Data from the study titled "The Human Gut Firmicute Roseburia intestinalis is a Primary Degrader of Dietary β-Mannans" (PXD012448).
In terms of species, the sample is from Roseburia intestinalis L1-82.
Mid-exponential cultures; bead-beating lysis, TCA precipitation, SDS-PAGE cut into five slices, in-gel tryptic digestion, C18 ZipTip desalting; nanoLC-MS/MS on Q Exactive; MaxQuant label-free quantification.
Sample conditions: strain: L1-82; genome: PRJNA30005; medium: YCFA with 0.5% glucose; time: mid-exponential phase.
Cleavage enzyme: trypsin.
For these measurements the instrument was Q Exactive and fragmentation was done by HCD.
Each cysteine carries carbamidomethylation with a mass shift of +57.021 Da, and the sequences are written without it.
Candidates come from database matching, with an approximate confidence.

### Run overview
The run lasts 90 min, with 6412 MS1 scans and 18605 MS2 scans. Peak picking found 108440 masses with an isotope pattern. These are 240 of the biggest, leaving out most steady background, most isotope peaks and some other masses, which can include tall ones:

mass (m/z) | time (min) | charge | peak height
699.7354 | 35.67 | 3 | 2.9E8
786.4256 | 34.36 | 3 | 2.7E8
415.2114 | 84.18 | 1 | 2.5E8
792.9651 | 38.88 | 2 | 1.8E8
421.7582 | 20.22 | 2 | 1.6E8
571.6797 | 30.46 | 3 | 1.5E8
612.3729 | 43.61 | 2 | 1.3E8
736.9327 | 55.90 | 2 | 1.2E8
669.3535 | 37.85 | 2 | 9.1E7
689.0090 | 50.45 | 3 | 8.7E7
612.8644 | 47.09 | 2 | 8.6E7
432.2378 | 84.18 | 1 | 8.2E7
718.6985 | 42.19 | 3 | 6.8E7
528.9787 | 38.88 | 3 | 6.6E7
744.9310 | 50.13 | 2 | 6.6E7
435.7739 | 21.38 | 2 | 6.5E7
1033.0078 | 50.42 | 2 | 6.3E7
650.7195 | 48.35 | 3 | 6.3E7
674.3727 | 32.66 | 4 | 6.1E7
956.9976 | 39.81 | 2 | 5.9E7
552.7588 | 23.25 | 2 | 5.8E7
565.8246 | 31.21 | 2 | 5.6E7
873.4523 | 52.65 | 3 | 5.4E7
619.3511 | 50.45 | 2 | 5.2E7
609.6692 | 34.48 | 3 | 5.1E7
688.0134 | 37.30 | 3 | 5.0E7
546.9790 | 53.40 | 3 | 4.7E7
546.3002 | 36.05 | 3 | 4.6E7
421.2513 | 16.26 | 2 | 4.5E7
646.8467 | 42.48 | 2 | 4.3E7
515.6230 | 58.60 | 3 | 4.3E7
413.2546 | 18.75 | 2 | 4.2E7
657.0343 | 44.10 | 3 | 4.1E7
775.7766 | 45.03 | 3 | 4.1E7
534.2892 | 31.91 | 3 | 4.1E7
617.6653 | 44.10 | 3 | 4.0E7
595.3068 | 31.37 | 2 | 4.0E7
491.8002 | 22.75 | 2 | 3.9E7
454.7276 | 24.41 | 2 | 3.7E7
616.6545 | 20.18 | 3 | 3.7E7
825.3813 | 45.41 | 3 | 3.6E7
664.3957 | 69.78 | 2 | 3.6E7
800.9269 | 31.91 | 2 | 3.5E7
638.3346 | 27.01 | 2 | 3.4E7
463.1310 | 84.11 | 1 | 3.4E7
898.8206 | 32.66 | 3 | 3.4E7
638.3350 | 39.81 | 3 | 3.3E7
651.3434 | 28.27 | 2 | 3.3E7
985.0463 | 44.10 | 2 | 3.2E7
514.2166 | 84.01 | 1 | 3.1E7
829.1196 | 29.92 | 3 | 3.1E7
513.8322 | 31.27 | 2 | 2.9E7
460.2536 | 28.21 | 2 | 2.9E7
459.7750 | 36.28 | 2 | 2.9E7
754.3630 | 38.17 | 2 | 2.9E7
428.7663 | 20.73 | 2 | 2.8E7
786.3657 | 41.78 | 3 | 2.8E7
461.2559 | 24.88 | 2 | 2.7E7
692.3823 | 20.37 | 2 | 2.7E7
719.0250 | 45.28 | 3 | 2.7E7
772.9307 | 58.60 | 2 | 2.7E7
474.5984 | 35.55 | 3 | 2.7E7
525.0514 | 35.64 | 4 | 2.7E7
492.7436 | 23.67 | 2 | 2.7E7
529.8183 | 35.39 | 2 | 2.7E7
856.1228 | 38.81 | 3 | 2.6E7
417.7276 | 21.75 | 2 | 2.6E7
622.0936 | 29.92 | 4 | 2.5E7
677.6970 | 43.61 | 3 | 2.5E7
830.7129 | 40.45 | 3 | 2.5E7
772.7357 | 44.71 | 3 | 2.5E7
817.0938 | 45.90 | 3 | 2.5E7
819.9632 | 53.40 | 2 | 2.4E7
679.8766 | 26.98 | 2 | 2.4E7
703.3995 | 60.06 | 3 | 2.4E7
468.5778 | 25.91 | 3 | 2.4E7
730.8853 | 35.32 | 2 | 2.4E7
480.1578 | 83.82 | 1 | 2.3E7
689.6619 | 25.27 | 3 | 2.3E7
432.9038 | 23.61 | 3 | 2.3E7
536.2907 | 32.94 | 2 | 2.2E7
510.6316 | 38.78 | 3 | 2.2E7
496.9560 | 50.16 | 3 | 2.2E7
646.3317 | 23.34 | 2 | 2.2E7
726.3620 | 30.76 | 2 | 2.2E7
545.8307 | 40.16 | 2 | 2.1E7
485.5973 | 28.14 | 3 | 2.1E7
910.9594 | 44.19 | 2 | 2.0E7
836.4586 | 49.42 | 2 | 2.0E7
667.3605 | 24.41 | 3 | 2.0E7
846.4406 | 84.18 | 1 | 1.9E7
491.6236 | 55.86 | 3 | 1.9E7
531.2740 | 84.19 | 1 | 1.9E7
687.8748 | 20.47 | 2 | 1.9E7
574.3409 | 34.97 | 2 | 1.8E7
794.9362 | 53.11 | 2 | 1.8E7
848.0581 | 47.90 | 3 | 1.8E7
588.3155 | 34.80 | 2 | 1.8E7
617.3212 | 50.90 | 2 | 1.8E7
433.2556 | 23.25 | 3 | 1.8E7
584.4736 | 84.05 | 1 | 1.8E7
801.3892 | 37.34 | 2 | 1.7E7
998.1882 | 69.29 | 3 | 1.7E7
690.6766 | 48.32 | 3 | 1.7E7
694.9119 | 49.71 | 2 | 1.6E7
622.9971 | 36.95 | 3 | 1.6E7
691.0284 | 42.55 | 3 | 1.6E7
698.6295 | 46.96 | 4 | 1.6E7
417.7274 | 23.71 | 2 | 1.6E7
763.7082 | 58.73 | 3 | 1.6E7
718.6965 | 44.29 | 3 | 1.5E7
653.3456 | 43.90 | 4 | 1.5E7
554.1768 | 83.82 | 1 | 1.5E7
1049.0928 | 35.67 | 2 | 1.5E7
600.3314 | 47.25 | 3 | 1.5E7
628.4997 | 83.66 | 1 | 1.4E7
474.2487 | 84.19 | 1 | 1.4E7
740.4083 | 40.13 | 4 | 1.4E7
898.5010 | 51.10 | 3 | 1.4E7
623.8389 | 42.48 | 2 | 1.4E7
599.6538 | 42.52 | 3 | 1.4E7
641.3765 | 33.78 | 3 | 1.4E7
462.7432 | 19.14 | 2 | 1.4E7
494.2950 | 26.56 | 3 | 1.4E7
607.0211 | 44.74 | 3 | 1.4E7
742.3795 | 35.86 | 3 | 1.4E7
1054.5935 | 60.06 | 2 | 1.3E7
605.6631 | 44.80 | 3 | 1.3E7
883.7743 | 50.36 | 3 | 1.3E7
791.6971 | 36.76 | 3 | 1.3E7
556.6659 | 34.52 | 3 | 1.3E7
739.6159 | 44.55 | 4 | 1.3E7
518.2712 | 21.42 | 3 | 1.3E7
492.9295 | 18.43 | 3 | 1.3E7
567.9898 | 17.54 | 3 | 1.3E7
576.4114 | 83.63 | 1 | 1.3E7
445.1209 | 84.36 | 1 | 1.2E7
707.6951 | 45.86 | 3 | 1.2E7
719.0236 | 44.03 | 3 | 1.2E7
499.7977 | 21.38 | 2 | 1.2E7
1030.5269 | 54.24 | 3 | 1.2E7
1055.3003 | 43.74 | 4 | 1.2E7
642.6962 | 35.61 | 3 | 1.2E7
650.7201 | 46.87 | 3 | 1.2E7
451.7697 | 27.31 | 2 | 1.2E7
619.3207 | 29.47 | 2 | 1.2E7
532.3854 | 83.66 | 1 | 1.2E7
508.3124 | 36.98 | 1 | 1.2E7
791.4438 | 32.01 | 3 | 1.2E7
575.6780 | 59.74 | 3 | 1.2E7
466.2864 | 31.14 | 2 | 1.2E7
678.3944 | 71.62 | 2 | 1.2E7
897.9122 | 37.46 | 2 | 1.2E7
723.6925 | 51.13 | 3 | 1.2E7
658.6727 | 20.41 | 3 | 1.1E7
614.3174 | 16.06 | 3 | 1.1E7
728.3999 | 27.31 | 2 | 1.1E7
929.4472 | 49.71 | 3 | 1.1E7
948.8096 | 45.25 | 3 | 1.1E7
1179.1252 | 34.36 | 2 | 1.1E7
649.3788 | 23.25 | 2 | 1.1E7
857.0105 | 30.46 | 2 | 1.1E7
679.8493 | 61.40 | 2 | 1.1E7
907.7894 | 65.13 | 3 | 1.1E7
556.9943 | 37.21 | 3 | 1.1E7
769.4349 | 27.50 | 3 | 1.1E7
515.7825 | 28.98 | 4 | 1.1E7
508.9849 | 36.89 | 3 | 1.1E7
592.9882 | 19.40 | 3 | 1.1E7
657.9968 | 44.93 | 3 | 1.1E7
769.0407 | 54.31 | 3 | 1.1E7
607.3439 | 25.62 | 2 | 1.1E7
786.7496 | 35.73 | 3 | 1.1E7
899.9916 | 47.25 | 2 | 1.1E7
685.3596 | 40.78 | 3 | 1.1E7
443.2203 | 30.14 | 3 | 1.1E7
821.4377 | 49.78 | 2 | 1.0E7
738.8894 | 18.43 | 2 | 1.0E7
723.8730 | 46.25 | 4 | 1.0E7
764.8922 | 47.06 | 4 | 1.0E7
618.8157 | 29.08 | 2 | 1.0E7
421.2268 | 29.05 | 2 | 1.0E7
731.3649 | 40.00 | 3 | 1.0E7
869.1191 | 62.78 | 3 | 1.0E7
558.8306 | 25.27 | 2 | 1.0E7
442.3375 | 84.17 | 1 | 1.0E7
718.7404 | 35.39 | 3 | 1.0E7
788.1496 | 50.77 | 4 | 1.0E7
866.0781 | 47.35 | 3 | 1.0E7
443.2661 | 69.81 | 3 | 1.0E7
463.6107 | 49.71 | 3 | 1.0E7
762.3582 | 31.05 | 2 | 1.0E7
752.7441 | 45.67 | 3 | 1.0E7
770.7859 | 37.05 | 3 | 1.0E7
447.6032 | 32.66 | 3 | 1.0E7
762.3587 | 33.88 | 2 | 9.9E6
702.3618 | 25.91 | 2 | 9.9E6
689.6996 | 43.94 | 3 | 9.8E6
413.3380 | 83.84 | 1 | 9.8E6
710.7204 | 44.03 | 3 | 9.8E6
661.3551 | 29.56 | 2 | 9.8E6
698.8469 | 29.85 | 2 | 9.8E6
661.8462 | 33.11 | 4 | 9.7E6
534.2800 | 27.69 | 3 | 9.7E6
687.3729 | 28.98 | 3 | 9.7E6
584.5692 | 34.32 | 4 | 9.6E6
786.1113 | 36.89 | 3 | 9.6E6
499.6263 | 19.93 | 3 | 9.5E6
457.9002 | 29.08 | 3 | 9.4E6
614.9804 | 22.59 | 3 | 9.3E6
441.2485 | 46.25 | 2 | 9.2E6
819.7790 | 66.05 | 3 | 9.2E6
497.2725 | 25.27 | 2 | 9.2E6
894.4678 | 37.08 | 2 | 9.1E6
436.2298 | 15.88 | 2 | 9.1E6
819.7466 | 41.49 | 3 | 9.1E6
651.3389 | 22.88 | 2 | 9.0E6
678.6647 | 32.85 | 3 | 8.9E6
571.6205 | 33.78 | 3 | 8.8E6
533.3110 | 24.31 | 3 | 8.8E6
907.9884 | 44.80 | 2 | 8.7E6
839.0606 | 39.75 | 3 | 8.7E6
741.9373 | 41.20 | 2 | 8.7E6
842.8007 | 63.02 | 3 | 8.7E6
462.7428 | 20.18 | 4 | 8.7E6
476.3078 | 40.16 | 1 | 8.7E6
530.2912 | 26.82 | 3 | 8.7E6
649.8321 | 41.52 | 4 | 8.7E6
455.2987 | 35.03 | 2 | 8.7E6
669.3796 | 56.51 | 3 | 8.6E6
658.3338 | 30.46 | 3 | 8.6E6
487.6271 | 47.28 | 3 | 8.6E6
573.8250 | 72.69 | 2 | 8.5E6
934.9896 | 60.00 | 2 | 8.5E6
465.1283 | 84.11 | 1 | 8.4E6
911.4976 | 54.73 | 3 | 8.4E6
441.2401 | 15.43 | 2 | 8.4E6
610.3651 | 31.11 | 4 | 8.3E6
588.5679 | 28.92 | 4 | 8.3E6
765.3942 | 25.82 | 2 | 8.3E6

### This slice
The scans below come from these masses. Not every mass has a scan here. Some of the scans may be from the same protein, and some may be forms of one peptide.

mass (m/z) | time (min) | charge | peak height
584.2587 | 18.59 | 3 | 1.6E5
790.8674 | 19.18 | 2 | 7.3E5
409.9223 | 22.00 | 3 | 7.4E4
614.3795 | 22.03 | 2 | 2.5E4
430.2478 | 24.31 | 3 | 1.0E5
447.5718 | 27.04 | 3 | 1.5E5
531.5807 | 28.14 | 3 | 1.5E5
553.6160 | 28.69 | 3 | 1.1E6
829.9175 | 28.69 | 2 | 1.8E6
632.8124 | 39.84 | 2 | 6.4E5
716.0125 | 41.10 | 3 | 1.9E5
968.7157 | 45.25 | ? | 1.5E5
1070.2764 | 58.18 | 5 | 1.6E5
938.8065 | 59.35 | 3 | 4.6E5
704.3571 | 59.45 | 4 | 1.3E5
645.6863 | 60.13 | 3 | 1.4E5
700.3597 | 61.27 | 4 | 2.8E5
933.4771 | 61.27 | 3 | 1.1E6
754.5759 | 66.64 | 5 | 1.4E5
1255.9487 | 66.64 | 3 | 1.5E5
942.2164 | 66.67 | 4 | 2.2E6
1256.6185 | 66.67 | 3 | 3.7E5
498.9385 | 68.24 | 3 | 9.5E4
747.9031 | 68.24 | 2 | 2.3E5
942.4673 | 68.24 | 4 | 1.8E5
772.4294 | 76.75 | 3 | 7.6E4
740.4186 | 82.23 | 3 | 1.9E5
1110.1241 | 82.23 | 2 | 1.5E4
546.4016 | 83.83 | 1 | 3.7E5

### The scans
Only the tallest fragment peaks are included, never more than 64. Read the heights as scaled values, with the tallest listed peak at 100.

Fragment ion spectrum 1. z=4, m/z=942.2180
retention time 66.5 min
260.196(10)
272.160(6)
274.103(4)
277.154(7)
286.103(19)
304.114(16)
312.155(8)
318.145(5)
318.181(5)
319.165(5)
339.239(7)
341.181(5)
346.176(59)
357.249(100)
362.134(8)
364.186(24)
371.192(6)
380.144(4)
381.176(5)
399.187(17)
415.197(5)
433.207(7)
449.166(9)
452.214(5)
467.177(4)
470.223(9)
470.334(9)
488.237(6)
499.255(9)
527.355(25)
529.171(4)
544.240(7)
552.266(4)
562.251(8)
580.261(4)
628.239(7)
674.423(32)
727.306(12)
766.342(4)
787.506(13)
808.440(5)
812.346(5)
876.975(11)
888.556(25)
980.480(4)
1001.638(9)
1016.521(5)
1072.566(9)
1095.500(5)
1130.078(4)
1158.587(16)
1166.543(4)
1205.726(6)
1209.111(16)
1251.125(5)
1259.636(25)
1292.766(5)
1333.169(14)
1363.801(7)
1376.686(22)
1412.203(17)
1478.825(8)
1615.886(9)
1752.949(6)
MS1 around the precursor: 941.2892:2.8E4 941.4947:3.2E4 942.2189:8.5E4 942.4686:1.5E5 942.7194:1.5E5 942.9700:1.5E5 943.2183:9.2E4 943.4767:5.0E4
Interpreted peaks: 260.196 = y2 +LK | 357.249 = y3 +P | 470.334 = y4 +L | 527.355 = y5 +G | 674.423 = y6 +F | 787.506 = y7 +L | 888.556 = y8 +T | 1001.638 = y9 +I | 1205.726 = y11 +GF | 1292.766 = y12 +S | 1363.801 = y13 +A | 1478.825 = y14 +D | 1615.886 = y15 +H | 808.440 = y15++ | 1752.949 = y16 +H | 876.975 = y16++ | 1072.566 = y19++ +LYD | 1130.078 = y20++ +D | 1158.587 = y21++ +G | 1209.111 = y22++ +T | 1259.636 = y23++ +T | 1333.169 = y24++ +F | 1376.686 = y25++ +S | 1412.203 = y26++ +A | 364.186 = b3 +YSL | 339.239 = y3-H2O | 1251.125 = y23-NH3++ | 346.176 = b3-H2O | 812.346 = b7-H2O | 272.160 = int(SLA) | 274.103 = int(TGD) | 277.154 = int(LY) | 286.103 = int(SES-H2O) | 304.114 = int(SES) | 318.181 = int(GFI) | 362.134 = int(YSE-H2O) | 380.144 = int(YSE) | 467.177 = int(YSES)
Putative IDs:
#1 YSLYSESLASFTTGDLYDHHDASGFITLFGLPLK, probability 0.99
Protein: Argininosuccinate synthase (argG, C7GEI5)

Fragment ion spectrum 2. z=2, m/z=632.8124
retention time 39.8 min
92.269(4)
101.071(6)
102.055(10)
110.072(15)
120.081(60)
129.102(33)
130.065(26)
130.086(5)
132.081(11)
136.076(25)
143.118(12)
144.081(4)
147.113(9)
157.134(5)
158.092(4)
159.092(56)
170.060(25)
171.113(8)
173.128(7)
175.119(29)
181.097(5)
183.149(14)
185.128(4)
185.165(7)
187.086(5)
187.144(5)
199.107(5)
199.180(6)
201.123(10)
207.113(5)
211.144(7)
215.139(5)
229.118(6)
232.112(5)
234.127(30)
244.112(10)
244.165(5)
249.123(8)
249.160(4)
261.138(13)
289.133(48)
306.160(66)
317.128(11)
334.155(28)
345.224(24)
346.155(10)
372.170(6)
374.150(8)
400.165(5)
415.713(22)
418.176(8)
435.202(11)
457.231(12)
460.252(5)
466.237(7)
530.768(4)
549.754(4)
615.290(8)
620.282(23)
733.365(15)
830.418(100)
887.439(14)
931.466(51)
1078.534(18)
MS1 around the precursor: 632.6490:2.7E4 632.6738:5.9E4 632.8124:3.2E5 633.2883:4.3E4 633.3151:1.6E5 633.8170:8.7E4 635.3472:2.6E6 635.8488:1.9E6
Interpreted peaks: 175.119 = y1 +R | 345.224 = y3 +AV | 460.252 = y4 +D | 620.282 = y5 +C | 733.365 = y6 +L | 830.418 = y7 +P | 415.713 = y7++ | 931.466 = y8 +T | 466.237 = y8++ | 1078.534 = y9 +F | 334.155 = b2 +WF | 435.202 = b3 +T | 158.092 = y1-NH3 | 457.231 = y8-H2O++ | 530.768 = y9-H2O++ | 306.160 = a2 | 143.118 = int(AV-CO) | 171.113 = int(AV) | 181.097 = int(TP-H2O) | 183.149 = int(PL-CO) | 199.107 = int(TP) | 211.144 = int(PL) | 249.123 = int(FT) | 120.081 = Imm-F | 159.092 = Imm-W
Putative IDs:
#1 WFTPLCDAVR, probability 0.99
Protein: Argininosuccinate synthase (argG, C7GEI5)

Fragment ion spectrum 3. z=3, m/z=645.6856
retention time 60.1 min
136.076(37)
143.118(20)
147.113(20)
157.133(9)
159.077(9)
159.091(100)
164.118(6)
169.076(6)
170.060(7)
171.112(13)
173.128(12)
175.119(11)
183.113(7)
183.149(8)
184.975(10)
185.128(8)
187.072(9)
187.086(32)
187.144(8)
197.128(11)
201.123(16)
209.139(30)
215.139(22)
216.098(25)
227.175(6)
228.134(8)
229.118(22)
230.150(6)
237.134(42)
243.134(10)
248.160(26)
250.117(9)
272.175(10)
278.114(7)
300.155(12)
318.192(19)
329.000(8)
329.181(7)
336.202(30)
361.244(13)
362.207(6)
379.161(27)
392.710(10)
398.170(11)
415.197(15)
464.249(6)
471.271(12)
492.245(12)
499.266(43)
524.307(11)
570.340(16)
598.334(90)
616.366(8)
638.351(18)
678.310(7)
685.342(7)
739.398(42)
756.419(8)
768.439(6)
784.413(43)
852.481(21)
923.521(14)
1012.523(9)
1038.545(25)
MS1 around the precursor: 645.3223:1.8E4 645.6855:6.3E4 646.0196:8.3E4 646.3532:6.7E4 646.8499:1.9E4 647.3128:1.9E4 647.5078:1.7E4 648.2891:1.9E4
Interpreted peaks: 147.113 = y1 +K | 248.160 = y2 +T | 361.244 = y3 +I | 524.307 = y4 +Y | 638.351 = y5 +N | 739.398 = y6 +T | 852.481 = y7 +L | 923.521 = y8 +A | 1038.545 = y9 +D | 237.134 = b2 +HV | 336.202 = b3 +V | 499.266 = b4 +Y | 598.334 = b5 +V | 784.413 = b6 +W | 392.710 = b6++ | 1012.523 = b8 +LD | 230.150 = y2-H2O | 318.192 = b3-H2O | 209.139 = a2 | 471.271 = a4 | 570.340 = a5 | 756.419 = a6 | 157.133 = int(AL-CO) | 159.077 = int(DA-CO) | 185.128 = int(AL) | 187.072 = int(DA) | 187.144 = int(LT-CO) | 197.128 = int(LT-H2O) | 201.123 = int(LD-CO) | 215.139 = int(LT) | 216.098 = int(TN) | 229.118 = int(LD) | 250.117 = int(NY-CO) | 278.114 = int(NY) | 300.155 = int(LDA) | 329.181 = int(LTN) | 362.207 = int(VVY) | 379.161 = int(TNY) | 415.197 = int(WLD) | 492.245 = int(LTNY) | 136.076 = Imm-Y | 159.091 = Imm-W
Putative IDs:
#1 HVVYVWLDALTNYITK, probability 0.99
Protein: Methionine--tRNA ligase (metG, C7GAP2)

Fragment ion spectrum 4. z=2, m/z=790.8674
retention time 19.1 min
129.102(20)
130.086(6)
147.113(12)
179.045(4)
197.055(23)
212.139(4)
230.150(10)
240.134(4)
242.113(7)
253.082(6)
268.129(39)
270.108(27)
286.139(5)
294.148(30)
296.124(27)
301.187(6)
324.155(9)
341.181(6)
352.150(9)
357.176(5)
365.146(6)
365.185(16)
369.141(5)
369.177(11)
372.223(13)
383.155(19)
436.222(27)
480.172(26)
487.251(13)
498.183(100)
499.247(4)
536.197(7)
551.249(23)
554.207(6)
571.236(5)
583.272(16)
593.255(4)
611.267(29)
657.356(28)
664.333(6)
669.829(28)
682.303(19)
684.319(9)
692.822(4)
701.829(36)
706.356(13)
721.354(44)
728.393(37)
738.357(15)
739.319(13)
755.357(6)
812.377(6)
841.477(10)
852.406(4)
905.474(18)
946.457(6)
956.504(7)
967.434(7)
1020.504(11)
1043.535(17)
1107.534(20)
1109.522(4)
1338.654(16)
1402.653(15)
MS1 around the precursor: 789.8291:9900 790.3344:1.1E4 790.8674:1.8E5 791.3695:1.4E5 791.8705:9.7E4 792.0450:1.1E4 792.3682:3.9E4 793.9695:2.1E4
Interpreted peaks: none made
Putative IDs: unidentified

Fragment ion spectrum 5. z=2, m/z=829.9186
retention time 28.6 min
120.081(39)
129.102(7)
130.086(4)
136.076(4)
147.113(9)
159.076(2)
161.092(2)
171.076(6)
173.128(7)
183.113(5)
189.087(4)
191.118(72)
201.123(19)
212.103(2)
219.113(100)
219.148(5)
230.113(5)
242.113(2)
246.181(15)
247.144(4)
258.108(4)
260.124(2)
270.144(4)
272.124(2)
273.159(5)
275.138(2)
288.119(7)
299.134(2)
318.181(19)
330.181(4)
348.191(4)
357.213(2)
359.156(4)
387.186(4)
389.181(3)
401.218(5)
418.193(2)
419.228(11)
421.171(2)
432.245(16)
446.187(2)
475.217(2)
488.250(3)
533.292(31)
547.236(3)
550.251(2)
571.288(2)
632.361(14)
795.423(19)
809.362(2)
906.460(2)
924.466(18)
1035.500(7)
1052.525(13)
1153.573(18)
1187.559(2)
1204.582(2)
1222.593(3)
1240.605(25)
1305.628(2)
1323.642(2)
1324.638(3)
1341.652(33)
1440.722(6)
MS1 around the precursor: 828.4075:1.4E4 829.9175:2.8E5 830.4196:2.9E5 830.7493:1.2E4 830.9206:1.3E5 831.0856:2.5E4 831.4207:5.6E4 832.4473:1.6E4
Interpreted peaks: 147.113 = y1 +K | 246.181 = y2 +V | 432.245 = y4 +GE | 533.292 = y5 +T | 632.361 = y6 +V | 795.423 = y7 +Y | 924.466 = y8 +E | 1052.525 = y9 +Q | 1153.573 = y10 +T | 1240.605 = y11 +S | 1341.652 = y12 +T | 1440.722 = y13 +V | 219.113 = b2 +AF | 318.181 = b3 +V | 419.228 = b4 +T | 129.102 = y1-H2O | 130.086 = y1-NH3 | 357.213 = y3-H2O | 906.460 = y8-H2O | 1035.500 = y9-NH3 | 1222.593 = y11-H2O | 1323.642 = y12-H2O | 401.218 = b4-H2O | 488.250 = b5-H2O | 191.118 = a2 | 159.076 = int(TG) | 161.092 = int(TS-CO) | 171.076 = int(TS-H2O) | 173.128 = int(VT-CO) | 183.113 = int(VT-H2O) | 189.087 = int(TS) | 201.123 = int(VT) | 212.103 = int(TQ-H2O) | 219.148 = int(FV-CO) | 230.113 = int(TQ) | 247.144 = int(FV) | 258.108 = int(QE) | 288.119 = int(TGE) | 330.181 = int(FVT-H2O) | 348.191 = int(FVT) | 359.156 = int(TQE) | 387.186 = int(VTGE) | 418.193 = int(TSTQ) | 421.171 = int(QEY) | 446.187 = int(STQE) | 120.081 = Imm-F | 136.076 = Imm-Y | 1324.638 = y12-H2O isotope
Putative IDs:
#1 AFVTSTQEYVTGEVK, probability 0.99
Protein: Argininosuccinate synthase (argG, C7GEI5)

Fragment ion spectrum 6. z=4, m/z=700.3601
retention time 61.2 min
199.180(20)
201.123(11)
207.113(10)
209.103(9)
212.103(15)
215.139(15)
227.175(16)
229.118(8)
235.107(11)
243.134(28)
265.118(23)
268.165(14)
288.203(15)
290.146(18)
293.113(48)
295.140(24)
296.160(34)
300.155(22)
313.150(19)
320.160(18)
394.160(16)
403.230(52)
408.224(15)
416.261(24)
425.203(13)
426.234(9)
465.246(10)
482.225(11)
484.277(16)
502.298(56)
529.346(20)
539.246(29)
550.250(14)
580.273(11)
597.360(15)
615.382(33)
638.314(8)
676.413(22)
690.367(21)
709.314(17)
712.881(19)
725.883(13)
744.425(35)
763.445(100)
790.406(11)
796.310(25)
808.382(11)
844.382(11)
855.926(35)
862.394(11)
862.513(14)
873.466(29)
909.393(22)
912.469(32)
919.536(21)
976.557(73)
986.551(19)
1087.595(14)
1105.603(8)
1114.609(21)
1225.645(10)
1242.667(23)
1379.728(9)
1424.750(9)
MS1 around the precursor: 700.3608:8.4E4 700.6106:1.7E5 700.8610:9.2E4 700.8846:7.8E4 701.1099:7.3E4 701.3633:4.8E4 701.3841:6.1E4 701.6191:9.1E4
Interpreted peaks: 290.146 = y2 +DR | 403.230 = y3 +L | 502.298 = y4 +V | 615.382 = y5 +L | 744.425 = y6 +E | 873.466 = y7 +E | 986.551 = y8 +L | 1114.609 = y9 +Q | 1242.667 = y10 +Q | 1379.728 = y11 +H | 690.367 = y11++ | 725.883 = y12++ +A | 790.406 = y13++ +E | 855.926 = y14++ +M | 912.469 = y15++ +L | 320.160 = b3 +GVY | 550.250 = b5 +ET | 862.394 = b9 | 1225.645 = y10-NH3 | 844.382 = b9-H2O | 212.103 = int(PGG) | 313.150 = int(TPGG) | 394.160 = int(YET) | 426.234 = int(PGGTI)
Putative IDs:
#1 GVYETPGGTILMEAHQQLEELVLDR, probability 0.99
Protein: Argininosuccinate synthase (argG, C7GEI5)

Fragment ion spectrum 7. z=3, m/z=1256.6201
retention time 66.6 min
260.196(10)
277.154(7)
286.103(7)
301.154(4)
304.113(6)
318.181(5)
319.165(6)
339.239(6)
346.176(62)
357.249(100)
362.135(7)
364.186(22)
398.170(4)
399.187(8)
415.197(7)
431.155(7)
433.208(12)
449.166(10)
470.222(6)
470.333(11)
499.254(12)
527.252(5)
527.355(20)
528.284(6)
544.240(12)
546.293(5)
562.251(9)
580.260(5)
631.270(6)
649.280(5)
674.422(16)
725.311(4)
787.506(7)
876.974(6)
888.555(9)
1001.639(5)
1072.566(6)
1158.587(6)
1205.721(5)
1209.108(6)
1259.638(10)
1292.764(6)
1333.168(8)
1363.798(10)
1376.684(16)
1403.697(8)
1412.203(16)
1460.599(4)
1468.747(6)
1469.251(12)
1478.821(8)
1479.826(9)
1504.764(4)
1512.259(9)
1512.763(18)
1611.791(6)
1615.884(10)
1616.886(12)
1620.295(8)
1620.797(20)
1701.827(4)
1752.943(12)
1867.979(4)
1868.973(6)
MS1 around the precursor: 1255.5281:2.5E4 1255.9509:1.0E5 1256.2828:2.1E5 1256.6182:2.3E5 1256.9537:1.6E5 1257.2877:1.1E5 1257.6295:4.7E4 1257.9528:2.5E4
Interpreted peaks: 260.196 = y2 +LK | 357.249 = y3 +P | 470.333 = y4 +L | 527.355 = y5 +G | 674.422 = y6 +F | 787.506 = y7 +L | 888.555 = y8 +T | 1001.639 = y9 +I | 1205.721 = y11 +GF | 1292.764 = y12 +S | 1363.798 = y13 +A | 1478.821 = y14 +D | 1615.884 = y15 +H | 1752.943 = y16 +H | 876.974 = y16++ | 1867.979 = y17 +D | 1072.566 = y19++ +LY | 1158.587 = y21++ +GD | 1209.108 = y22++ +T | 1259.638 = y23++ +T | 1333.168 = y24++ +F | 1376.684 = y25++ +S | 1412.203 = y26++ +A | 1468.747 = y27++ +L | 1512.259 = y28++ +S | 1620.295 = y30++ +SE | 1701.827 = y31++ +Y | 364.186 = b3 +YSL | 527.252 = b4 +Y | 339.239 = y3-H2O | 1403.697 = y26-NH3++ | 1611.791 = y30-NH3++ | 346.176 = b3-H2O | 725.311 = b6-H2O | 499.254 = a4 | 277.154 = int(LY) | 286.103 = int(SES-H2O) | 304.113 = int(SES) | 318.181 = int(GFI) | 1469.251 = y27++ isotope | 1479.826 = y14 isotope | 1512.763 = y28++ isotope | 1616.886 = y15 isotope | 1620.797 = y30++ isotope | 1868.973 = y17 isotope
Putative IDs:
#1 YSLYSESLASFTTGDLYDHHDASGFITLFGLPLK with an M+2 precursor, probability 0.99
Protein: Argininosuccinate synthase (argG, C7GEI5)

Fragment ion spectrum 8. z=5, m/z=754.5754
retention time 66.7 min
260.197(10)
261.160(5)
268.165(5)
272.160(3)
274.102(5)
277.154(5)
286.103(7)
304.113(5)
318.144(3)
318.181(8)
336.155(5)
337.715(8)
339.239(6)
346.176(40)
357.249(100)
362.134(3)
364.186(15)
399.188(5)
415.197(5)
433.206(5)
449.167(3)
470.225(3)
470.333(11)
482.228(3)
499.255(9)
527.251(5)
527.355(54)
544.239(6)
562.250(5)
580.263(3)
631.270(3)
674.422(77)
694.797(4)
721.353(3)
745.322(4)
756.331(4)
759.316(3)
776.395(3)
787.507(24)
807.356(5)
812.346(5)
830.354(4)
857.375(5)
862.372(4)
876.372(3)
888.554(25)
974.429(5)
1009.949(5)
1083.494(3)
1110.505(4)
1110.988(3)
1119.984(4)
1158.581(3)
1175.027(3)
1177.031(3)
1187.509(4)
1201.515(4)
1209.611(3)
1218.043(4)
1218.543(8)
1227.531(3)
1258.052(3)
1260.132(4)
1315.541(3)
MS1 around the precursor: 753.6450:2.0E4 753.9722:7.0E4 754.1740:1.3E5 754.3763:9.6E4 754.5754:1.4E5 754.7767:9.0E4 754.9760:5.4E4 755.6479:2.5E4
Interpreted peaks: 260.197 = y2 +LK | 357.249 = y3 +P | 470.333 = y4 +L | 527.355 = y5 +G | 674.422 = y6 +F | 337.715 = y6++ | 787.507 = y7 +L | 888.554 = y8 +T | 1158.581 = y21++ | 364.186 = b3 +YSL | 527.251 = b4 +Y | 830.354 = b7 +SES | 339.239 = y3-H2O | 346.176 = b3-H2O | 812.346 = b7-H2O | 1083.494 = b10-H2O | 499.255 = a4 | 261.160 = int(FI) | 268.165 = int(GLP) | 272.160 = int(SLA) | 274.102 = int(TGD) | 277.154 = int(LY) | 286.103 = int(SES-H2O) | 304.113 = int(SES) | 318.144 = int(SFT-H2O) | 318.181 = int(GFI) | 336.155 = int(SFT)
Putative IDs:
#1 YSLYSESLASFTTGDLYDHHDASGFITLFGLPLK with an M+3 precursor, probability 0.90
Protein: Argininosuccinate synthase (argG, C7GEI5)

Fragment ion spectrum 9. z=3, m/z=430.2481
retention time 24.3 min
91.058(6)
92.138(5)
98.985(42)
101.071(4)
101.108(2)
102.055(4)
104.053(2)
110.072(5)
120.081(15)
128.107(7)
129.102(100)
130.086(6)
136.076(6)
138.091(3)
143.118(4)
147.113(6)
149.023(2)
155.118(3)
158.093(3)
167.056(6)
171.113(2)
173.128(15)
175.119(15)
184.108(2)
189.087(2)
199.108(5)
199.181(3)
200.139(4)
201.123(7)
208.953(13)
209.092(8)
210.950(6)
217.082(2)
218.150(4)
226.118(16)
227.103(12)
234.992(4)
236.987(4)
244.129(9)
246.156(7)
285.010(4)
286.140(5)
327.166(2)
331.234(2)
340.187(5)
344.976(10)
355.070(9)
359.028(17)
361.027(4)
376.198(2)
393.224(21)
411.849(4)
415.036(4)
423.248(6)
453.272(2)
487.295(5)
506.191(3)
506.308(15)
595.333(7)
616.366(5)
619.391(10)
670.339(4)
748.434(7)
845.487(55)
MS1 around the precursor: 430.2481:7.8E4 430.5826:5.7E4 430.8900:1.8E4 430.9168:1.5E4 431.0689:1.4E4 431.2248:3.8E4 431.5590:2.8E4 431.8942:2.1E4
Interpreted peaks: 175.119 = y1 +R | 246.156 = y2 +A | 393.224 = y3 +F | 506.308 = y4 +L | 619.391 = y5 +I | 748.434 = y6 +E | 845.487 = y7 +P | 423.248 = y7++ | 487.295 = y8++ +K | 595.333 = y10++ +TD | 201.123 = b2 +VT | 670.339 = b6 | 158.093 = y1-NH3 | 376.198 = y3-NH3 | 173.128 = a2 | 340.187 = int(PEI) | 453.272 = int(PEIL) | 101.108 = Imm-K | 102.055 = Imm-E | 120.081 = Imm-F
Putative IDs:
#1 VTDKPEILFAR, probability 0.99
Protein: Methionine--tRNA ligase (metG, C7GAP2)

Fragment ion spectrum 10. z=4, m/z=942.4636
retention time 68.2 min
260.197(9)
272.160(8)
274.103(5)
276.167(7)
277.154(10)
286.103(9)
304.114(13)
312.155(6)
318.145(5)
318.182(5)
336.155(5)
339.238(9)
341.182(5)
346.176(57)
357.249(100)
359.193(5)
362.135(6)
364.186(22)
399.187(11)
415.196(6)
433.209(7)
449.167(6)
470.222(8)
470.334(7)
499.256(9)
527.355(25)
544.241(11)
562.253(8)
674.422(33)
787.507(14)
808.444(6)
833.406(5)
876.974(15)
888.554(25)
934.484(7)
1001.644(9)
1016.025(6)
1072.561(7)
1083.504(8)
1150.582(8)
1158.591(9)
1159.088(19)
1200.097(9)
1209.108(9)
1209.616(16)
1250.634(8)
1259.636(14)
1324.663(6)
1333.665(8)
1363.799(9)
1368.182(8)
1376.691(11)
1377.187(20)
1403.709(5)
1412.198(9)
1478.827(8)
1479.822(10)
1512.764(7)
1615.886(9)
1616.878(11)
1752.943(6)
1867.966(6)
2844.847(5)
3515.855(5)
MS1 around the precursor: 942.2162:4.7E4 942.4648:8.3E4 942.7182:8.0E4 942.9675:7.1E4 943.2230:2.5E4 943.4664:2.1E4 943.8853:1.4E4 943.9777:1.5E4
Interpreted peaks: 260.197 = y2 +LK | 357.249 = y3 +P | 470.334 = y4 +L | 527.355 = y5 +G | 674.422 = y6 +F | 787.507 = y7 +L | 888.554 = y8 +T | 1001.644 = y9 +I | 1363.799 = y13 | 1478.827 = y14 +D | 1615.886 = y15 +H | 808.444 = y15++ | 1752.943 = y16 +H | 876.974 = y16++ | 1867.966 = y17 +D | 934.484 = y17++ | 1016.025 = y18++ +Y | 1072.561 = y19++ +L | 1158.591 = y21++ +GD | 1209.108 = y22++ +T | 1259.636 = y23++ +T | 1376.691 = y25++ +SF | 1412.198 = y26++ +A | 364.186 = b3 +YSL | 339.238 = y3-H2O | 1200.097 = y22-H2O++ | 1250.634 = y23-H2O++ | 1324.663 = y24-NH3++ | 1368.182 = y25-NH3++ | 346.176 = b3-H2O | 1083.504 = b10-H2O | 272.160 = int(SLA) | 274.103 = int(TGD) | 277.154 = int(LY) | 286.103 = int(SES-H2O) | 304.114 = int(SES) | 318.145 = int(SFT-H2O) | 318.182 = int(GFI) | 336.155 = int(SFT) | 359.193 = int(SLAS) | 1159.088 = y21++ isotope | 1209.616 = y22++ isotope | 1377.187 = y25++ isotope | 1479.822 = y14 isotope | 1616.878 = y15 isotope
Putative IDs:
#1 YSLYSESLASFTTGDLYDHHDASGFITLFGLPLK with an M+1 precursor, probability 0.99
Protein: Argininosuccinate synthase (argG, C7GEI5)

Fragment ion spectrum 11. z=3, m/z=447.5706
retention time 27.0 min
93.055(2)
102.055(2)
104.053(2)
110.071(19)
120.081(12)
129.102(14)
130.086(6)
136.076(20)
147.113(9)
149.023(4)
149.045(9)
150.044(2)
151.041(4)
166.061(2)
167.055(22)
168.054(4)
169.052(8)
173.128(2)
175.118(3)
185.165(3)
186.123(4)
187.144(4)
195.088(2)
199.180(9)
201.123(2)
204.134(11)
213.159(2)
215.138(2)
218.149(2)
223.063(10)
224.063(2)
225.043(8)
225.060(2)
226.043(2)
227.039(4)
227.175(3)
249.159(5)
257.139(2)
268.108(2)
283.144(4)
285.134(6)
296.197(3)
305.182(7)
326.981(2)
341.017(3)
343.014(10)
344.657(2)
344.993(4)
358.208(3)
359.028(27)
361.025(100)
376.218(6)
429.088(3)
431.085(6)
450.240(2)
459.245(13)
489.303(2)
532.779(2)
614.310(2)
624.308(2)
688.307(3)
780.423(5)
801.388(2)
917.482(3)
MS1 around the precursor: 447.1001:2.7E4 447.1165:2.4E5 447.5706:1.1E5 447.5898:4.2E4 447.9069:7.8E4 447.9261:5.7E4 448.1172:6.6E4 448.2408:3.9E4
Interpreted peaks: 147.113 = y1 +K | 204.134 = y2 +G | 305.182 = y3 +T | 376.218 = y4 +A | 489.303 = y5 +L | 780.423 = y8 +GSF | 917.482 = y9 +H | 459.245 = y9++ | 532.779 = y10++ +F | 614.310 = y11++ +Y | 129.102 = y1-H2O | 130.086 = y1-NH3 | 186.123 = y2-H2O | 358.208 = y4-H2O | 450.240 = y9-H2O++ | 249.159 = a2 | 110.071 = Imm-H | 120.081 = Imm-F | 136.076 = Imm-Y
Putative IDs:
#1 IYFHGSFLATGK, probability 0.99
Protein: L-serine deaminase (sdhB, A0AAQ2UB75)

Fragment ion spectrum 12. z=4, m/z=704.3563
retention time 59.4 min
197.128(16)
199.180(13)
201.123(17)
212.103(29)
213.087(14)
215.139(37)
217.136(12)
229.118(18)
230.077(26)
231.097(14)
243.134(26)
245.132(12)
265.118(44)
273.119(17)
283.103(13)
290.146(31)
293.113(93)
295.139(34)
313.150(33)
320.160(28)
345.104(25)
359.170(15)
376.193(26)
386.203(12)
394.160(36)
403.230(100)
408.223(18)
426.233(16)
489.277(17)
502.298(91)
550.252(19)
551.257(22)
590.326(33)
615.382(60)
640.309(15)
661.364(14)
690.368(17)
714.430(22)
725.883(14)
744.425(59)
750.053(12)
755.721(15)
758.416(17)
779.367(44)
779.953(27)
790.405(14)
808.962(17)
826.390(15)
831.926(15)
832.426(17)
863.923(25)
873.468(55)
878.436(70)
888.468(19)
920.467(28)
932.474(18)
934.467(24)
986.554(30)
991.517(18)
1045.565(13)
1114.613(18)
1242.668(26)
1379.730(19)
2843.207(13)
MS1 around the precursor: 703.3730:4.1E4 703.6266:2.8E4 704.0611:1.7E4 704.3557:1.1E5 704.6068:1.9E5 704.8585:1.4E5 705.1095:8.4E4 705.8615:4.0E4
Against scan 6, this peptide measures about 15.98 Da heavier. Shared peaks include that scan's y7, y8, y9, y10, y11, y11++, y12++ and y13++. Shifted by that mass, divided by the ion's charge: scan 6's y14++ to 863.923, y15++ to 920.467.
Interpreted peaks: 290.146 = y2 +DR | 403.230 = y3 +L | 502.298 = y4 +V | 615.382 = y5 +L | 744.425 = y6 +E | 873.468 = y7 +E | 986.554 = y8 +L | 1114.613 = y9 +Q | 1242.668 = y10 +Q | 1379.730 = y11 +H | 690.368 = y11++ | 725.883 = y12++ +A | 790.405 = y13++ +E | 863.923 = y14++ +M[Oxidation] | 920.467 = y15++ +L | 755.721 = y20+++ | 832.426 = y22+++ +ET | 320.160 = b3 +GVY | 550.252 = b5 +ET | 273.119 = y2-NH3 | 386.203 = y3-NH3 | 831.926 = y14-CH4SO++ | 888.468 = y15-CH4SO++ | 197.128 = int(TI-H2O) | 201.123 = int(LD-CO) | 212.103 = int(PGG) | 213.087 = int(ET-H2O) | 215.139 = int(TI) | 229.118 = int(LD) | 231.097 = int(ET) | 243.134 = int(LE) | 265.118 = int(YE-CO) | 293.113 = int(YE) | 313.150 = int(TPGG) | 394.160 = int(YET) | 426.233 = int(PGGTI)
Putative IDs:
#1 GVYETPGGTILM[Oxidation]EAHQQLEELVLDR, probability 0.99
Protein: Argininosuccinate synthase (argG, C7GEI5)

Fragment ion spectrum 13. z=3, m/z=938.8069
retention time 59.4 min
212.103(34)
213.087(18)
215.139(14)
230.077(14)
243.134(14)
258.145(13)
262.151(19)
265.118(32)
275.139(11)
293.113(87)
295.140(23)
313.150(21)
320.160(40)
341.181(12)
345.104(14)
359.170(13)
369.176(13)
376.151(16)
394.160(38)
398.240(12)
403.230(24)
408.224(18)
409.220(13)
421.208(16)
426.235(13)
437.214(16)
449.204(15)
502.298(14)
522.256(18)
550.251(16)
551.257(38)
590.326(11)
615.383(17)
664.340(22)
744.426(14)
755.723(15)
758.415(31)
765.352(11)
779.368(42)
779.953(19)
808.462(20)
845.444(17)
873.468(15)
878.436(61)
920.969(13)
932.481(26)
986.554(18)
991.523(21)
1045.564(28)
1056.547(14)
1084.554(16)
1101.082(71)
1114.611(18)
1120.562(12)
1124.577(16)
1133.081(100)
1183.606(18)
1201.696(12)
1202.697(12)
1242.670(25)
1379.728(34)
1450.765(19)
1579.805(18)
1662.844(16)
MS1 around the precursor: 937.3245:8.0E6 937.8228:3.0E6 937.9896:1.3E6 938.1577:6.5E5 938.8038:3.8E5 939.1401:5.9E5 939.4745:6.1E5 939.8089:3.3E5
The same neutral mass as scan 12, in a different charge state and at about the same time. Shared peaks include scan 12's y4, y5, y6, y7, y8, y9, y10 and y11.
Interpreted peaks: 403.230 = y3 +LDR | 502.298 = y4 +V | 615.383 = y5 +L | 744.426 = y6 +E | 873.468 = y7 +E | 986.554 = y8 +L | 1114.611 = y9 +Q | 1242.670 = y10 +Q | 1379.728 = y11 +H | 1450.765 = y12 +A | 1579.805 = y13 +E | 1084.554 = y19++ | 1133.081 = y20++ +P | 1183.606 = y21++ +T | 320.160 = b3 +GVY | 449.204 = b4 +E | 550.251 = b5 +T | 1662.844 = y14-CH4SO | 1101.082 = y20-CH4SO++ | 1124.577 = y20-NH3++ | 421.208 = a4 | 522.256 = a5 | 212.103 = int(PGG) | 313.150 = int(TPGG) | 376.151 = int(YET-H2O) | 394.160 = int(YET) | 426.235 = int(PGGTI)
Putative IDs:
#1 GVYETPGGTILM[Oxidation]EAHQQLEELVLDR, probability 0.99
Protein: Argininosuccinate synthase (argG, C7GEI5)

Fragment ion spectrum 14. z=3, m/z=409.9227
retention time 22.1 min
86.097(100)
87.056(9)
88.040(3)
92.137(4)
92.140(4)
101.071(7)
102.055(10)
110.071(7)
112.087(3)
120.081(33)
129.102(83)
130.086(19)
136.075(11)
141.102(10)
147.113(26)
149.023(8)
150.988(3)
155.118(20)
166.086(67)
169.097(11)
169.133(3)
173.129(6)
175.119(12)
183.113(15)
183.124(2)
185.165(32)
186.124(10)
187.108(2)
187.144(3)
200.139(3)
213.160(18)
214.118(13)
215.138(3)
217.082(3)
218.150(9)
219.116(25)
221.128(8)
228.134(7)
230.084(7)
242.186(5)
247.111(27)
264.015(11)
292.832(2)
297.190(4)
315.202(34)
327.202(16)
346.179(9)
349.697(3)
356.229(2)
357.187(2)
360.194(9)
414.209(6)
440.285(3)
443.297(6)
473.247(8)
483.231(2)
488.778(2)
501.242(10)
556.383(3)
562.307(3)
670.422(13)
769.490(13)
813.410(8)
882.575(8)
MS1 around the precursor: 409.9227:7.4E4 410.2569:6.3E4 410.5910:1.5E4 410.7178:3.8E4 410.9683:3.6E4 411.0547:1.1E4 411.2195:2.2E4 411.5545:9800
Interpreted peaks: 147.113 = y1 +K | 218.150 = y2 +A | 315.202 = y3 +P | 443.297 = y4 +K | 556.383 = y5 +L | 670.422 = y6 +N | 769.490 = y7 +V | 882.575 = y8 +L | 247.111 = b2 +VM[Oxidation] | 346.179 = b3 +V | 129.102 = y1-H2O | 130.086 = y1-NH3 | 200.139 = y2-H2O | 297.190 = y3-H2O | 327.202 = y6-NH3++ | 183.113 = b2-CH4SO | 219.116 = a2 | 356.229 = int(NLK) | 360.194 = int(M[Oxidation]VL) | 440.285 = int(LVNL) | 86.097 = Imm-L/I | 87.056 = Imm-N
Putative IDs:
#1 VM[Oxidation]VLVNLKPAK, probability 0.99
Protein: Methionine--tRNA ligase (metG, C7GAP2)

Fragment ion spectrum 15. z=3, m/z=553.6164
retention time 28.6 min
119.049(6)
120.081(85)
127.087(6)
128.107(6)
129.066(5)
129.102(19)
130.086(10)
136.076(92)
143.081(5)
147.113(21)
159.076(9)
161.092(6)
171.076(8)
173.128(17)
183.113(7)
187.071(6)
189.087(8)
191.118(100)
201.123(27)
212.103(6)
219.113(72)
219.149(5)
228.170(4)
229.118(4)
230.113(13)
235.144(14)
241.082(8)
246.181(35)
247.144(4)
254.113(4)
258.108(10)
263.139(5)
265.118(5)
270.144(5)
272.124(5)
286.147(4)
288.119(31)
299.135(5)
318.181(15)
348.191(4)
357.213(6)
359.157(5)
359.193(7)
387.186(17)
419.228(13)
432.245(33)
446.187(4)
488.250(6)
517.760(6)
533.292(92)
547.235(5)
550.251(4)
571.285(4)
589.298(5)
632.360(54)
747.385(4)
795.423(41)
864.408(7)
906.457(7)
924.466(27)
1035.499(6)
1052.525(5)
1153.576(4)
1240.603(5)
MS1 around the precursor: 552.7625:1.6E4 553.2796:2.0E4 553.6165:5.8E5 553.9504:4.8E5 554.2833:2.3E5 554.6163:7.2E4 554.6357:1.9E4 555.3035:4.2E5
Same neutral mass as scan 5, at another charge and at about the same time. Recurring here: that scan's y4, y5, y6, y7, y8, y9, y10 and y11.
Interpreted peaks: 147.113 = y1 +K | 246.181 = y2 +V | 432.245 = y4 +GE | 533.292 = y5 +T | 632.360 = y6 +V | 795.423 = y7 +Y | 924.466 = y8 +E | 1052.525 = y9 +Q | 1153.576 = y10 +T | 1240.603 = y11 +S | 219.113 = b2 +AF | 318.181 = b3 +V | 419.228 = b4 +T | 864.408 = b8 | 129.102 = y1-H2O | 130.086 = y1-NH3 | 228.170 = y2-H2O | 357.213 = y3-H2O | 906.457 = y8-H2O | 1035.499 = y9-NH3 | 517.760 = y9-H2O++ | 488.250 = b5-H2O | 589.298 = b6-H2O | 191.118 = a2 | 159.076 = int(TG) | 161.092 = int(TS-CO) | 171.076 = int(TS-H2O) | 173.128 = int(VT-CO) | 183.113 = int(VT-H2O) | 187.071 = int(GE) | 189.087 = int(TS) | 201.123 = int(VT) | 212.103 = int(TQ-H2O) | 219.149 = int(FV-CO) | 229.118 = int(EV) | 230.113 = int(TQ) | 235.144 = int(YV-CO) | 247.144 = int(FV) | 258.108 = int(QE) | 263.139 = int(YV) | 288.119 = int(TGE) | 348.191 = int(FVT) | 359.157 = int(TQE) | 387.186 = int(VTGE) | 446.187 = int(STQE) | 120.081 = Imm-F | 136.076 = Imm-Y
Putative IDs:
#1 AFVTSTQEYVTGEVK, probability 0.99
Protein: Argininosuccinate synthase (argG, C7GEI5)

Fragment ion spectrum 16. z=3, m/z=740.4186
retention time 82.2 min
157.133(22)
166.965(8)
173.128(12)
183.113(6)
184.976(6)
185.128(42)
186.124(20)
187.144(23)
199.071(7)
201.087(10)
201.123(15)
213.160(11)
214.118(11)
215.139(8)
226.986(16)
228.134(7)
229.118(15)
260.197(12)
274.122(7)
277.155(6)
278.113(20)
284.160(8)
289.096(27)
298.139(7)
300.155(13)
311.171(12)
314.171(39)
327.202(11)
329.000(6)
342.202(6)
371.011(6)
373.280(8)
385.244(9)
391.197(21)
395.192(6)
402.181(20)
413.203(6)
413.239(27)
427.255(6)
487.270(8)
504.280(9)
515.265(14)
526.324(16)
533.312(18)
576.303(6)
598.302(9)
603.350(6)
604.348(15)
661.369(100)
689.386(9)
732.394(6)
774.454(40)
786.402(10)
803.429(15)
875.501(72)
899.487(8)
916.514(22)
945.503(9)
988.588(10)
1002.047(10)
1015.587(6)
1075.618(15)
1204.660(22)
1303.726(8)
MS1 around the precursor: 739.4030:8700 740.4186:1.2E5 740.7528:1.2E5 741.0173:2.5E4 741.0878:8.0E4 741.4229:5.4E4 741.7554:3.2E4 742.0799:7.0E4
Interpreted peaks: 260.197 = y2 +LK | 373.280 = y3 +L | 187.144 = y3++ | 533.312 = y4 +C | 604.348 = y5 +A | 661.369 = y6 +G | 774.454 = y7 +I | 875.501 = y8 +T | 988.588 = y9 +I | 1075.618 = y10 +S | 1204.660 = y11 +E | 1303.726 = y12 +V | 185.128 = b2 +LA | 314.171 = b3 +E | 413.239 = b4 +V | 526.324 = b5 +L | 689.386 = b6 +Y | 803.429 = b7 +N | 916.514 = b8 +L | 1015.587 = b9 +V | 786.402 = b7-NH3 | 899.487 = b8-NH3 | 157.133 = a2 | 385.244 = a4 | 173.128 = int(SI-CO) | 183.113 = int(SI-H2O) | 201.087 = int(AE) | 201.123 = int(SI) | 213.160 = int(VL) | 215.139 = int(IT) | 228.134 = int(NL) | 229.118 = int(EV) | 274.122 = int(CL) | 277.155 = int(LY) | 278.113 = int(YN) | 289.096 = int(GAC) | 300.155 = int(AEV) | 327.202 = int(NLV) | 342.202 = int(EVL) | 391.197 = int(LYN) | 402.181 = int(IGAC) | 504.280 = int(LYNL)
Putative IDs:
#1 LAEVLYNLVESITIGACLLK, probability 0.99
Protein: Methionine--tRNA ligase (metG, C7GAP2)

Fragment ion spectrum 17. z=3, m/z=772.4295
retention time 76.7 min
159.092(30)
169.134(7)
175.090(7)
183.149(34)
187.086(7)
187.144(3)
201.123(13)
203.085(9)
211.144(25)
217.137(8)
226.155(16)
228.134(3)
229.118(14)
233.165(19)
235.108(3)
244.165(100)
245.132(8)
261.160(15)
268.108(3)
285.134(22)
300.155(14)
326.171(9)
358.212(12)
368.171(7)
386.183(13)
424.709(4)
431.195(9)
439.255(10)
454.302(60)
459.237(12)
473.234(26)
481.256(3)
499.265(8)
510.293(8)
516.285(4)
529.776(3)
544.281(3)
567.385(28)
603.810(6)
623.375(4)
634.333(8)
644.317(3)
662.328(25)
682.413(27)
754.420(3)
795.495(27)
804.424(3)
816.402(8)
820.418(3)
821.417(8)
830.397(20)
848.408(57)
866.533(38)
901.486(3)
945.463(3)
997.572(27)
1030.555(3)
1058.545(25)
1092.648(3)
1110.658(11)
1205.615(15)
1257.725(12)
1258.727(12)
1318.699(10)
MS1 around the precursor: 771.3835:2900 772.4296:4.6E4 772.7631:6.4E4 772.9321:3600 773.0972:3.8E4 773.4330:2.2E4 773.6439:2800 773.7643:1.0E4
Interpreted peaks: 244.165 = y2 +PK | 454.302 = y4 +PL | 567.385 = y5 +L | 682.413 = y6 +D | 795.495 = y7 +L | 866.533 = y8 +A | 997.572 = y9 +M | 1110.658 = y10 +L | 1257.725 = y11 +F | 285.134 = b2 +FH | 386.183 = b3 +T | 499.265 = b4 +I | 662.328 = b5 +Y | 848.408 = b6 +W | 424.709 = b6++ | 945.463 = b7 +P | 473.234 = b7++ | 1058.545 = b8 +I | 529.776 = b8++ | 1205.615 = b9 +F | 1318.699 = b10 +L | 226.155 = y2-H2O | 1092.648 = y10-H2O | 368.171 = b3-H2O | 481.256 = b4-H2O | 644.317 = b5-H2O | 830.397 = b6-H2O | 634.333 = a5 | 820.418 = a6 | 1030.555 = a8 | 175.090 = int(MA-CO) | 183.149 = int(PI-CO) | 201.123 = int(LD-CO) | 203.085 = int(MA) | 211.144 = int(PI) | 217.137 = int(LM-CO) | 229.118 = int(LD) | 233.165 = int(IF-CO) | 245.132 = int(LM) | 261.160 = int(IF) | 300.155 = int(ALD) | 326.171 = int(DLP) | 358.212 = int(PIF) | 431.195 = int(MALD) | 439.255 = int(LDLP) | 159.092 = Imm-W | 1258.727 = y11 isotope
Putative IDs:
#1 FHTIYWPIFLMALDLPLPK, probability 0.99
Protein: Methionine--tRNA ligase (metG, C7GAP2)

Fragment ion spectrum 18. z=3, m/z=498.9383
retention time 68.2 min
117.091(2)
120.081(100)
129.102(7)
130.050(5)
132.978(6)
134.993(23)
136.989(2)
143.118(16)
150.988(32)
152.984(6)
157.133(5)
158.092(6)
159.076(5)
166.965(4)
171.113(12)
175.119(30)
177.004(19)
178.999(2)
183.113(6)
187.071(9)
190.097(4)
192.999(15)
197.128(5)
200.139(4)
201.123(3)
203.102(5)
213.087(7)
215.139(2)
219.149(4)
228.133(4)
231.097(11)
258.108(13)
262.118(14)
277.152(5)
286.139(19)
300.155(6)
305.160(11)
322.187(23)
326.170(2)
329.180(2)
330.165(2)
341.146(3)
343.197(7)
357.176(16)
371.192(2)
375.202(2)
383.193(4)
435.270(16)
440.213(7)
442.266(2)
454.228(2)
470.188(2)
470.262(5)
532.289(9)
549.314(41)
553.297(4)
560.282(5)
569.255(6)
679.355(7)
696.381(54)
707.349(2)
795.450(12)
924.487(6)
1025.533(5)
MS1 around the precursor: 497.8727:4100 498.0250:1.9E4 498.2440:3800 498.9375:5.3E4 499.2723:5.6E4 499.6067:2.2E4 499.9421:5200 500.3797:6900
Interpreted peaks: 175.119 = y1 +R | 322.187 = y2 +F | 435.270 = y3 +L | 549.314 = y4 +N | 696.381 = y5 +F | 795.450 = y6 +V | 924.487 = y7 +E | 1025.533 = y8 +T | 171.113 = b2 +VA | 286.139 = b3 +D | 357.176 = b4 +A | 470.262 = b5 +I | 158.092 = y1-NH3 | 305.160 = y2-NH3 | 532.289 = y4-NH3 | 679.355 = y5-NH3 | 553.297 = b6-H2O | 143.118 = a2 | 329.180 = a4 | 442.266 = a5 | 159.076 = int(AD-CO) | 187.071 = int(AD) | 197.128 = int(IT-H2O) | 200.139 = int(NL-CO) | 203.102 = int(TE-CO) | 213.087 = int(TE-H2O) | 215.139 = int(IT) | 228.133 = int(NL) | 231.097 = int(TE) | 258.108 = int(ADA) | 262.118 = int(FN) | 300.155 = int(DAI) | 330.165 = int(TEV) | 371.192 = int(ADAI) | 375.202 = int(FNL) | 120.081 = Imm-F
Putative IDs:
#1 VADAITEVFNLFR, probability 0.99
Protein: Methionine--tRNA ligase (metG, C7GAP2)

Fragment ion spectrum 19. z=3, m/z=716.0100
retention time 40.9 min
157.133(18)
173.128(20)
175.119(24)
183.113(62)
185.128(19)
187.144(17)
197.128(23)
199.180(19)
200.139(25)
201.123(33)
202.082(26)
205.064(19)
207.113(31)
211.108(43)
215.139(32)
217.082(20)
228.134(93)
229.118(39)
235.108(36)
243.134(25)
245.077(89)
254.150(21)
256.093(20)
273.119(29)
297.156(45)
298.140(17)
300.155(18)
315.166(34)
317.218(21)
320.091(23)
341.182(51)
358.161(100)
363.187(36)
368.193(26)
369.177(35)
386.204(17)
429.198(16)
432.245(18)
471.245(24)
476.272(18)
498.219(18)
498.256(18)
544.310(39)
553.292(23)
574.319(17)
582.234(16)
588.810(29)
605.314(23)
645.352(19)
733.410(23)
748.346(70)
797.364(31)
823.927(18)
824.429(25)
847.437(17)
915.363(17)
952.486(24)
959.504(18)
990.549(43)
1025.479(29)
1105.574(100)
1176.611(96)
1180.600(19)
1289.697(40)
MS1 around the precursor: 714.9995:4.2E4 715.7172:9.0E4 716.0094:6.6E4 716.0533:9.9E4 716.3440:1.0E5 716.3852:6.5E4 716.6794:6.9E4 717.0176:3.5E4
Interpreted peaks: 544.310 = y5 | 952.486 = y9 | 1180.600 = y11 +DL | 205.064 = b2 +GM[Oxidation] | 320.091 = b3 +D | 256.093 = b3-CH4SO
Putative IDs:
#1 GM[Oxidation]DFSLEGIDLGDVHPNSVK, probability 0.85
Protein: L-serine deaminase (sdhB, A0AAQ2UB75)
Likely also present: LNSAIDELLADGTVKEISEK, 3+, precursor 715.72. Ions: 228.134 = b2 | 315.166 = b3 | 363.187 = y3 | 386.204 = b4 | 476.272 = y4 | 605.314 = y5 | 733.410 = y6 | 990.549 = y9 | 1105.574 = y10 | 1176.611 = y11 | 1289.697 = y12

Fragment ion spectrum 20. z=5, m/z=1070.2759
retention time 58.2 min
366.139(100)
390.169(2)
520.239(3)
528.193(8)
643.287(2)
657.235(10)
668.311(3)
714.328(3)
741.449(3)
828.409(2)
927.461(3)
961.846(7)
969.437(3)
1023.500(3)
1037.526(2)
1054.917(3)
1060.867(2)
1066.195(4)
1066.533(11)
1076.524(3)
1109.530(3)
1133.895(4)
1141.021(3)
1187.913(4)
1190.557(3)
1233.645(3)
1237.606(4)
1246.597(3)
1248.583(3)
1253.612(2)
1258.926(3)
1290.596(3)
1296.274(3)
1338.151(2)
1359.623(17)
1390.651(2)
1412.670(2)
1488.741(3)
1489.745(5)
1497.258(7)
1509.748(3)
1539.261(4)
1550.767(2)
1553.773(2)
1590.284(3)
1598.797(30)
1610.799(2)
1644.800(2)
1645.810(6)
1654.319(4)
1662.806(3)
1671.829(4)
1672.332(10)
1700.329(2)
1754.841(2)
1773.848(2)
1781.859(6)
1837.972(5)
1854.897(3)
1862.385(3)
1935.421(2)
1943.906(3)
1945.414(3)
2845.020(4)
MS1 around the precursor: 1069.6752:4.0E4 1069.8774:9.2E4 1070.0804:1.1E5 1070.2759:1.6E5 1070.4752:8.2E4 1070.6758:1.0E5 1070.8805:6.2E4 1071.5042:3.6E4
Interpreted peaks: none made
Putative IDs: not identified

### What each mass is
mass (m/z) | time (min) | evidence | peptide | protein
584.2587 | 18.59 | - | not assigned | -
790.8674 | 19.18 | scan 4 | not assigned | -
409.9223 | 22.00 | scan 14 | VM[Oxidation]VLVNLKPAK | metG
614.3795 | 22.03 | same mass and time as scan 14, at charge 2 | VM[Oxidation]VLVNLKPAK | metG
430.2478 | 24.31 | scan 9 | VTDKPEILFAR | metG
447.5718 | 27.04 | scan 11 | IYFHGSFLATGK | sdhB
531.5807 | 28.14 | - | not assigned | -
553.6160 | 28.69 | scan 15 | AFVTSTQEYVTGEVK | argG
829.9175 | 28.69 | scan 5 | AFVTSTQEYVTGEVK | argG
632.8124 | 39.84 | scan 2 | WFTPLCDAVR | argG
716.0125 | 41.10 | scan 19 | GM[Oxidation]DFSLEGIDLGDVHPNSVK | sdhB
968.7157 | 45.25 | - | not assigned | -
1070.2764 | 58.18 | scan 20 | not assigned | -
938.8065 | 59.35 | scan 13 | GVYETPGGTILM[Oxidation]EAHQQLEELVLDR | argG
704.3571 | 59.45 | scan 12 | GVYETPGGTILM[Oxidation]EAHQQLEELVLDR | argG
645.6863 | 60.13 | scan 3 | HVVYVWLDALTNYITK | metG
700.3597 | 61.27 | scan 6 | GVYETPGGTILMEAHQQLEELVLDR | argG
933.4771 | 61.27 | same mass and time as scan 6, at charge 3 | GVYETPGGTILMEAHQQLEELVLDR | argG
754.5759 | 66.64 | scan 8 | YSLYSESLASFTTGDLYDHHDASGFITLFGLPLK with an M+3 precursor | argG
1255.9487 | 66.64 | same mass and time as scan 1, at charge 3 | YSLYSESLASFTTGDLYDHHDASGFITLFGLPLK | argG
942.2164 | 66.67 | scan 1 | YSLYSESLASFTTGDLYDHHDASGFITLFGLPLK | argG
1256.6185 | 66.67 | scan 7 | YSLYSESLASFTTGDLYDHHDASGFITLFGLPLK with an M+2 precursor | argG
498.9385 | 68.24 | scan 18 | VADAITEVFNLFR | metG
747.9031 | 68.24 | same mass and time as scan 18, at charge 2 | VADAITEVFNLFR | metG
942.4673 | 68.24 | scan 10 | YSLYSESLASFTTGDLYDHHDASGFITLFGLPLK with an M+1 precursor | argG
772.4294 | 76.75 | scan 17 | FHTIYWPIFLMALDLPLPK | metG
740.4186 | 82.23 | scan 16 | LAEVLYNLVESITIGACLLK | metG
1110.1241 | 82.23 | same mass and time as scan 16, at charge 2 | LAEVLYNLVESITIGACLLK | metG
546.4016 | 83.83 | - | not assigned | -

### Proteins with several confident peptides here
- Scans 1, 2, 5, 6, 7, 8, 10, 12, 13 and 15: 4 peptides of Argininosuccinate synthase (argG, C7GEI5). These scans cover residues 273-297, 319-343 and 360-393 of its 410 residues.
- Scans 3, 9, 14, 16, 17 and 18: 6 peptides of Methionine--tRNA ligase (metG, C7GAP2). These scans cover residues 223-238, 269-287, 409-421, 445-464, 500-510 and 619-629 of its 665 residues.
- Scans 11 and 19: 2 peptides of L-serine deaminase (sdhB, A0AAQ2UB75). These scans cover residues 42-53 and 86-105 of its 221 residues.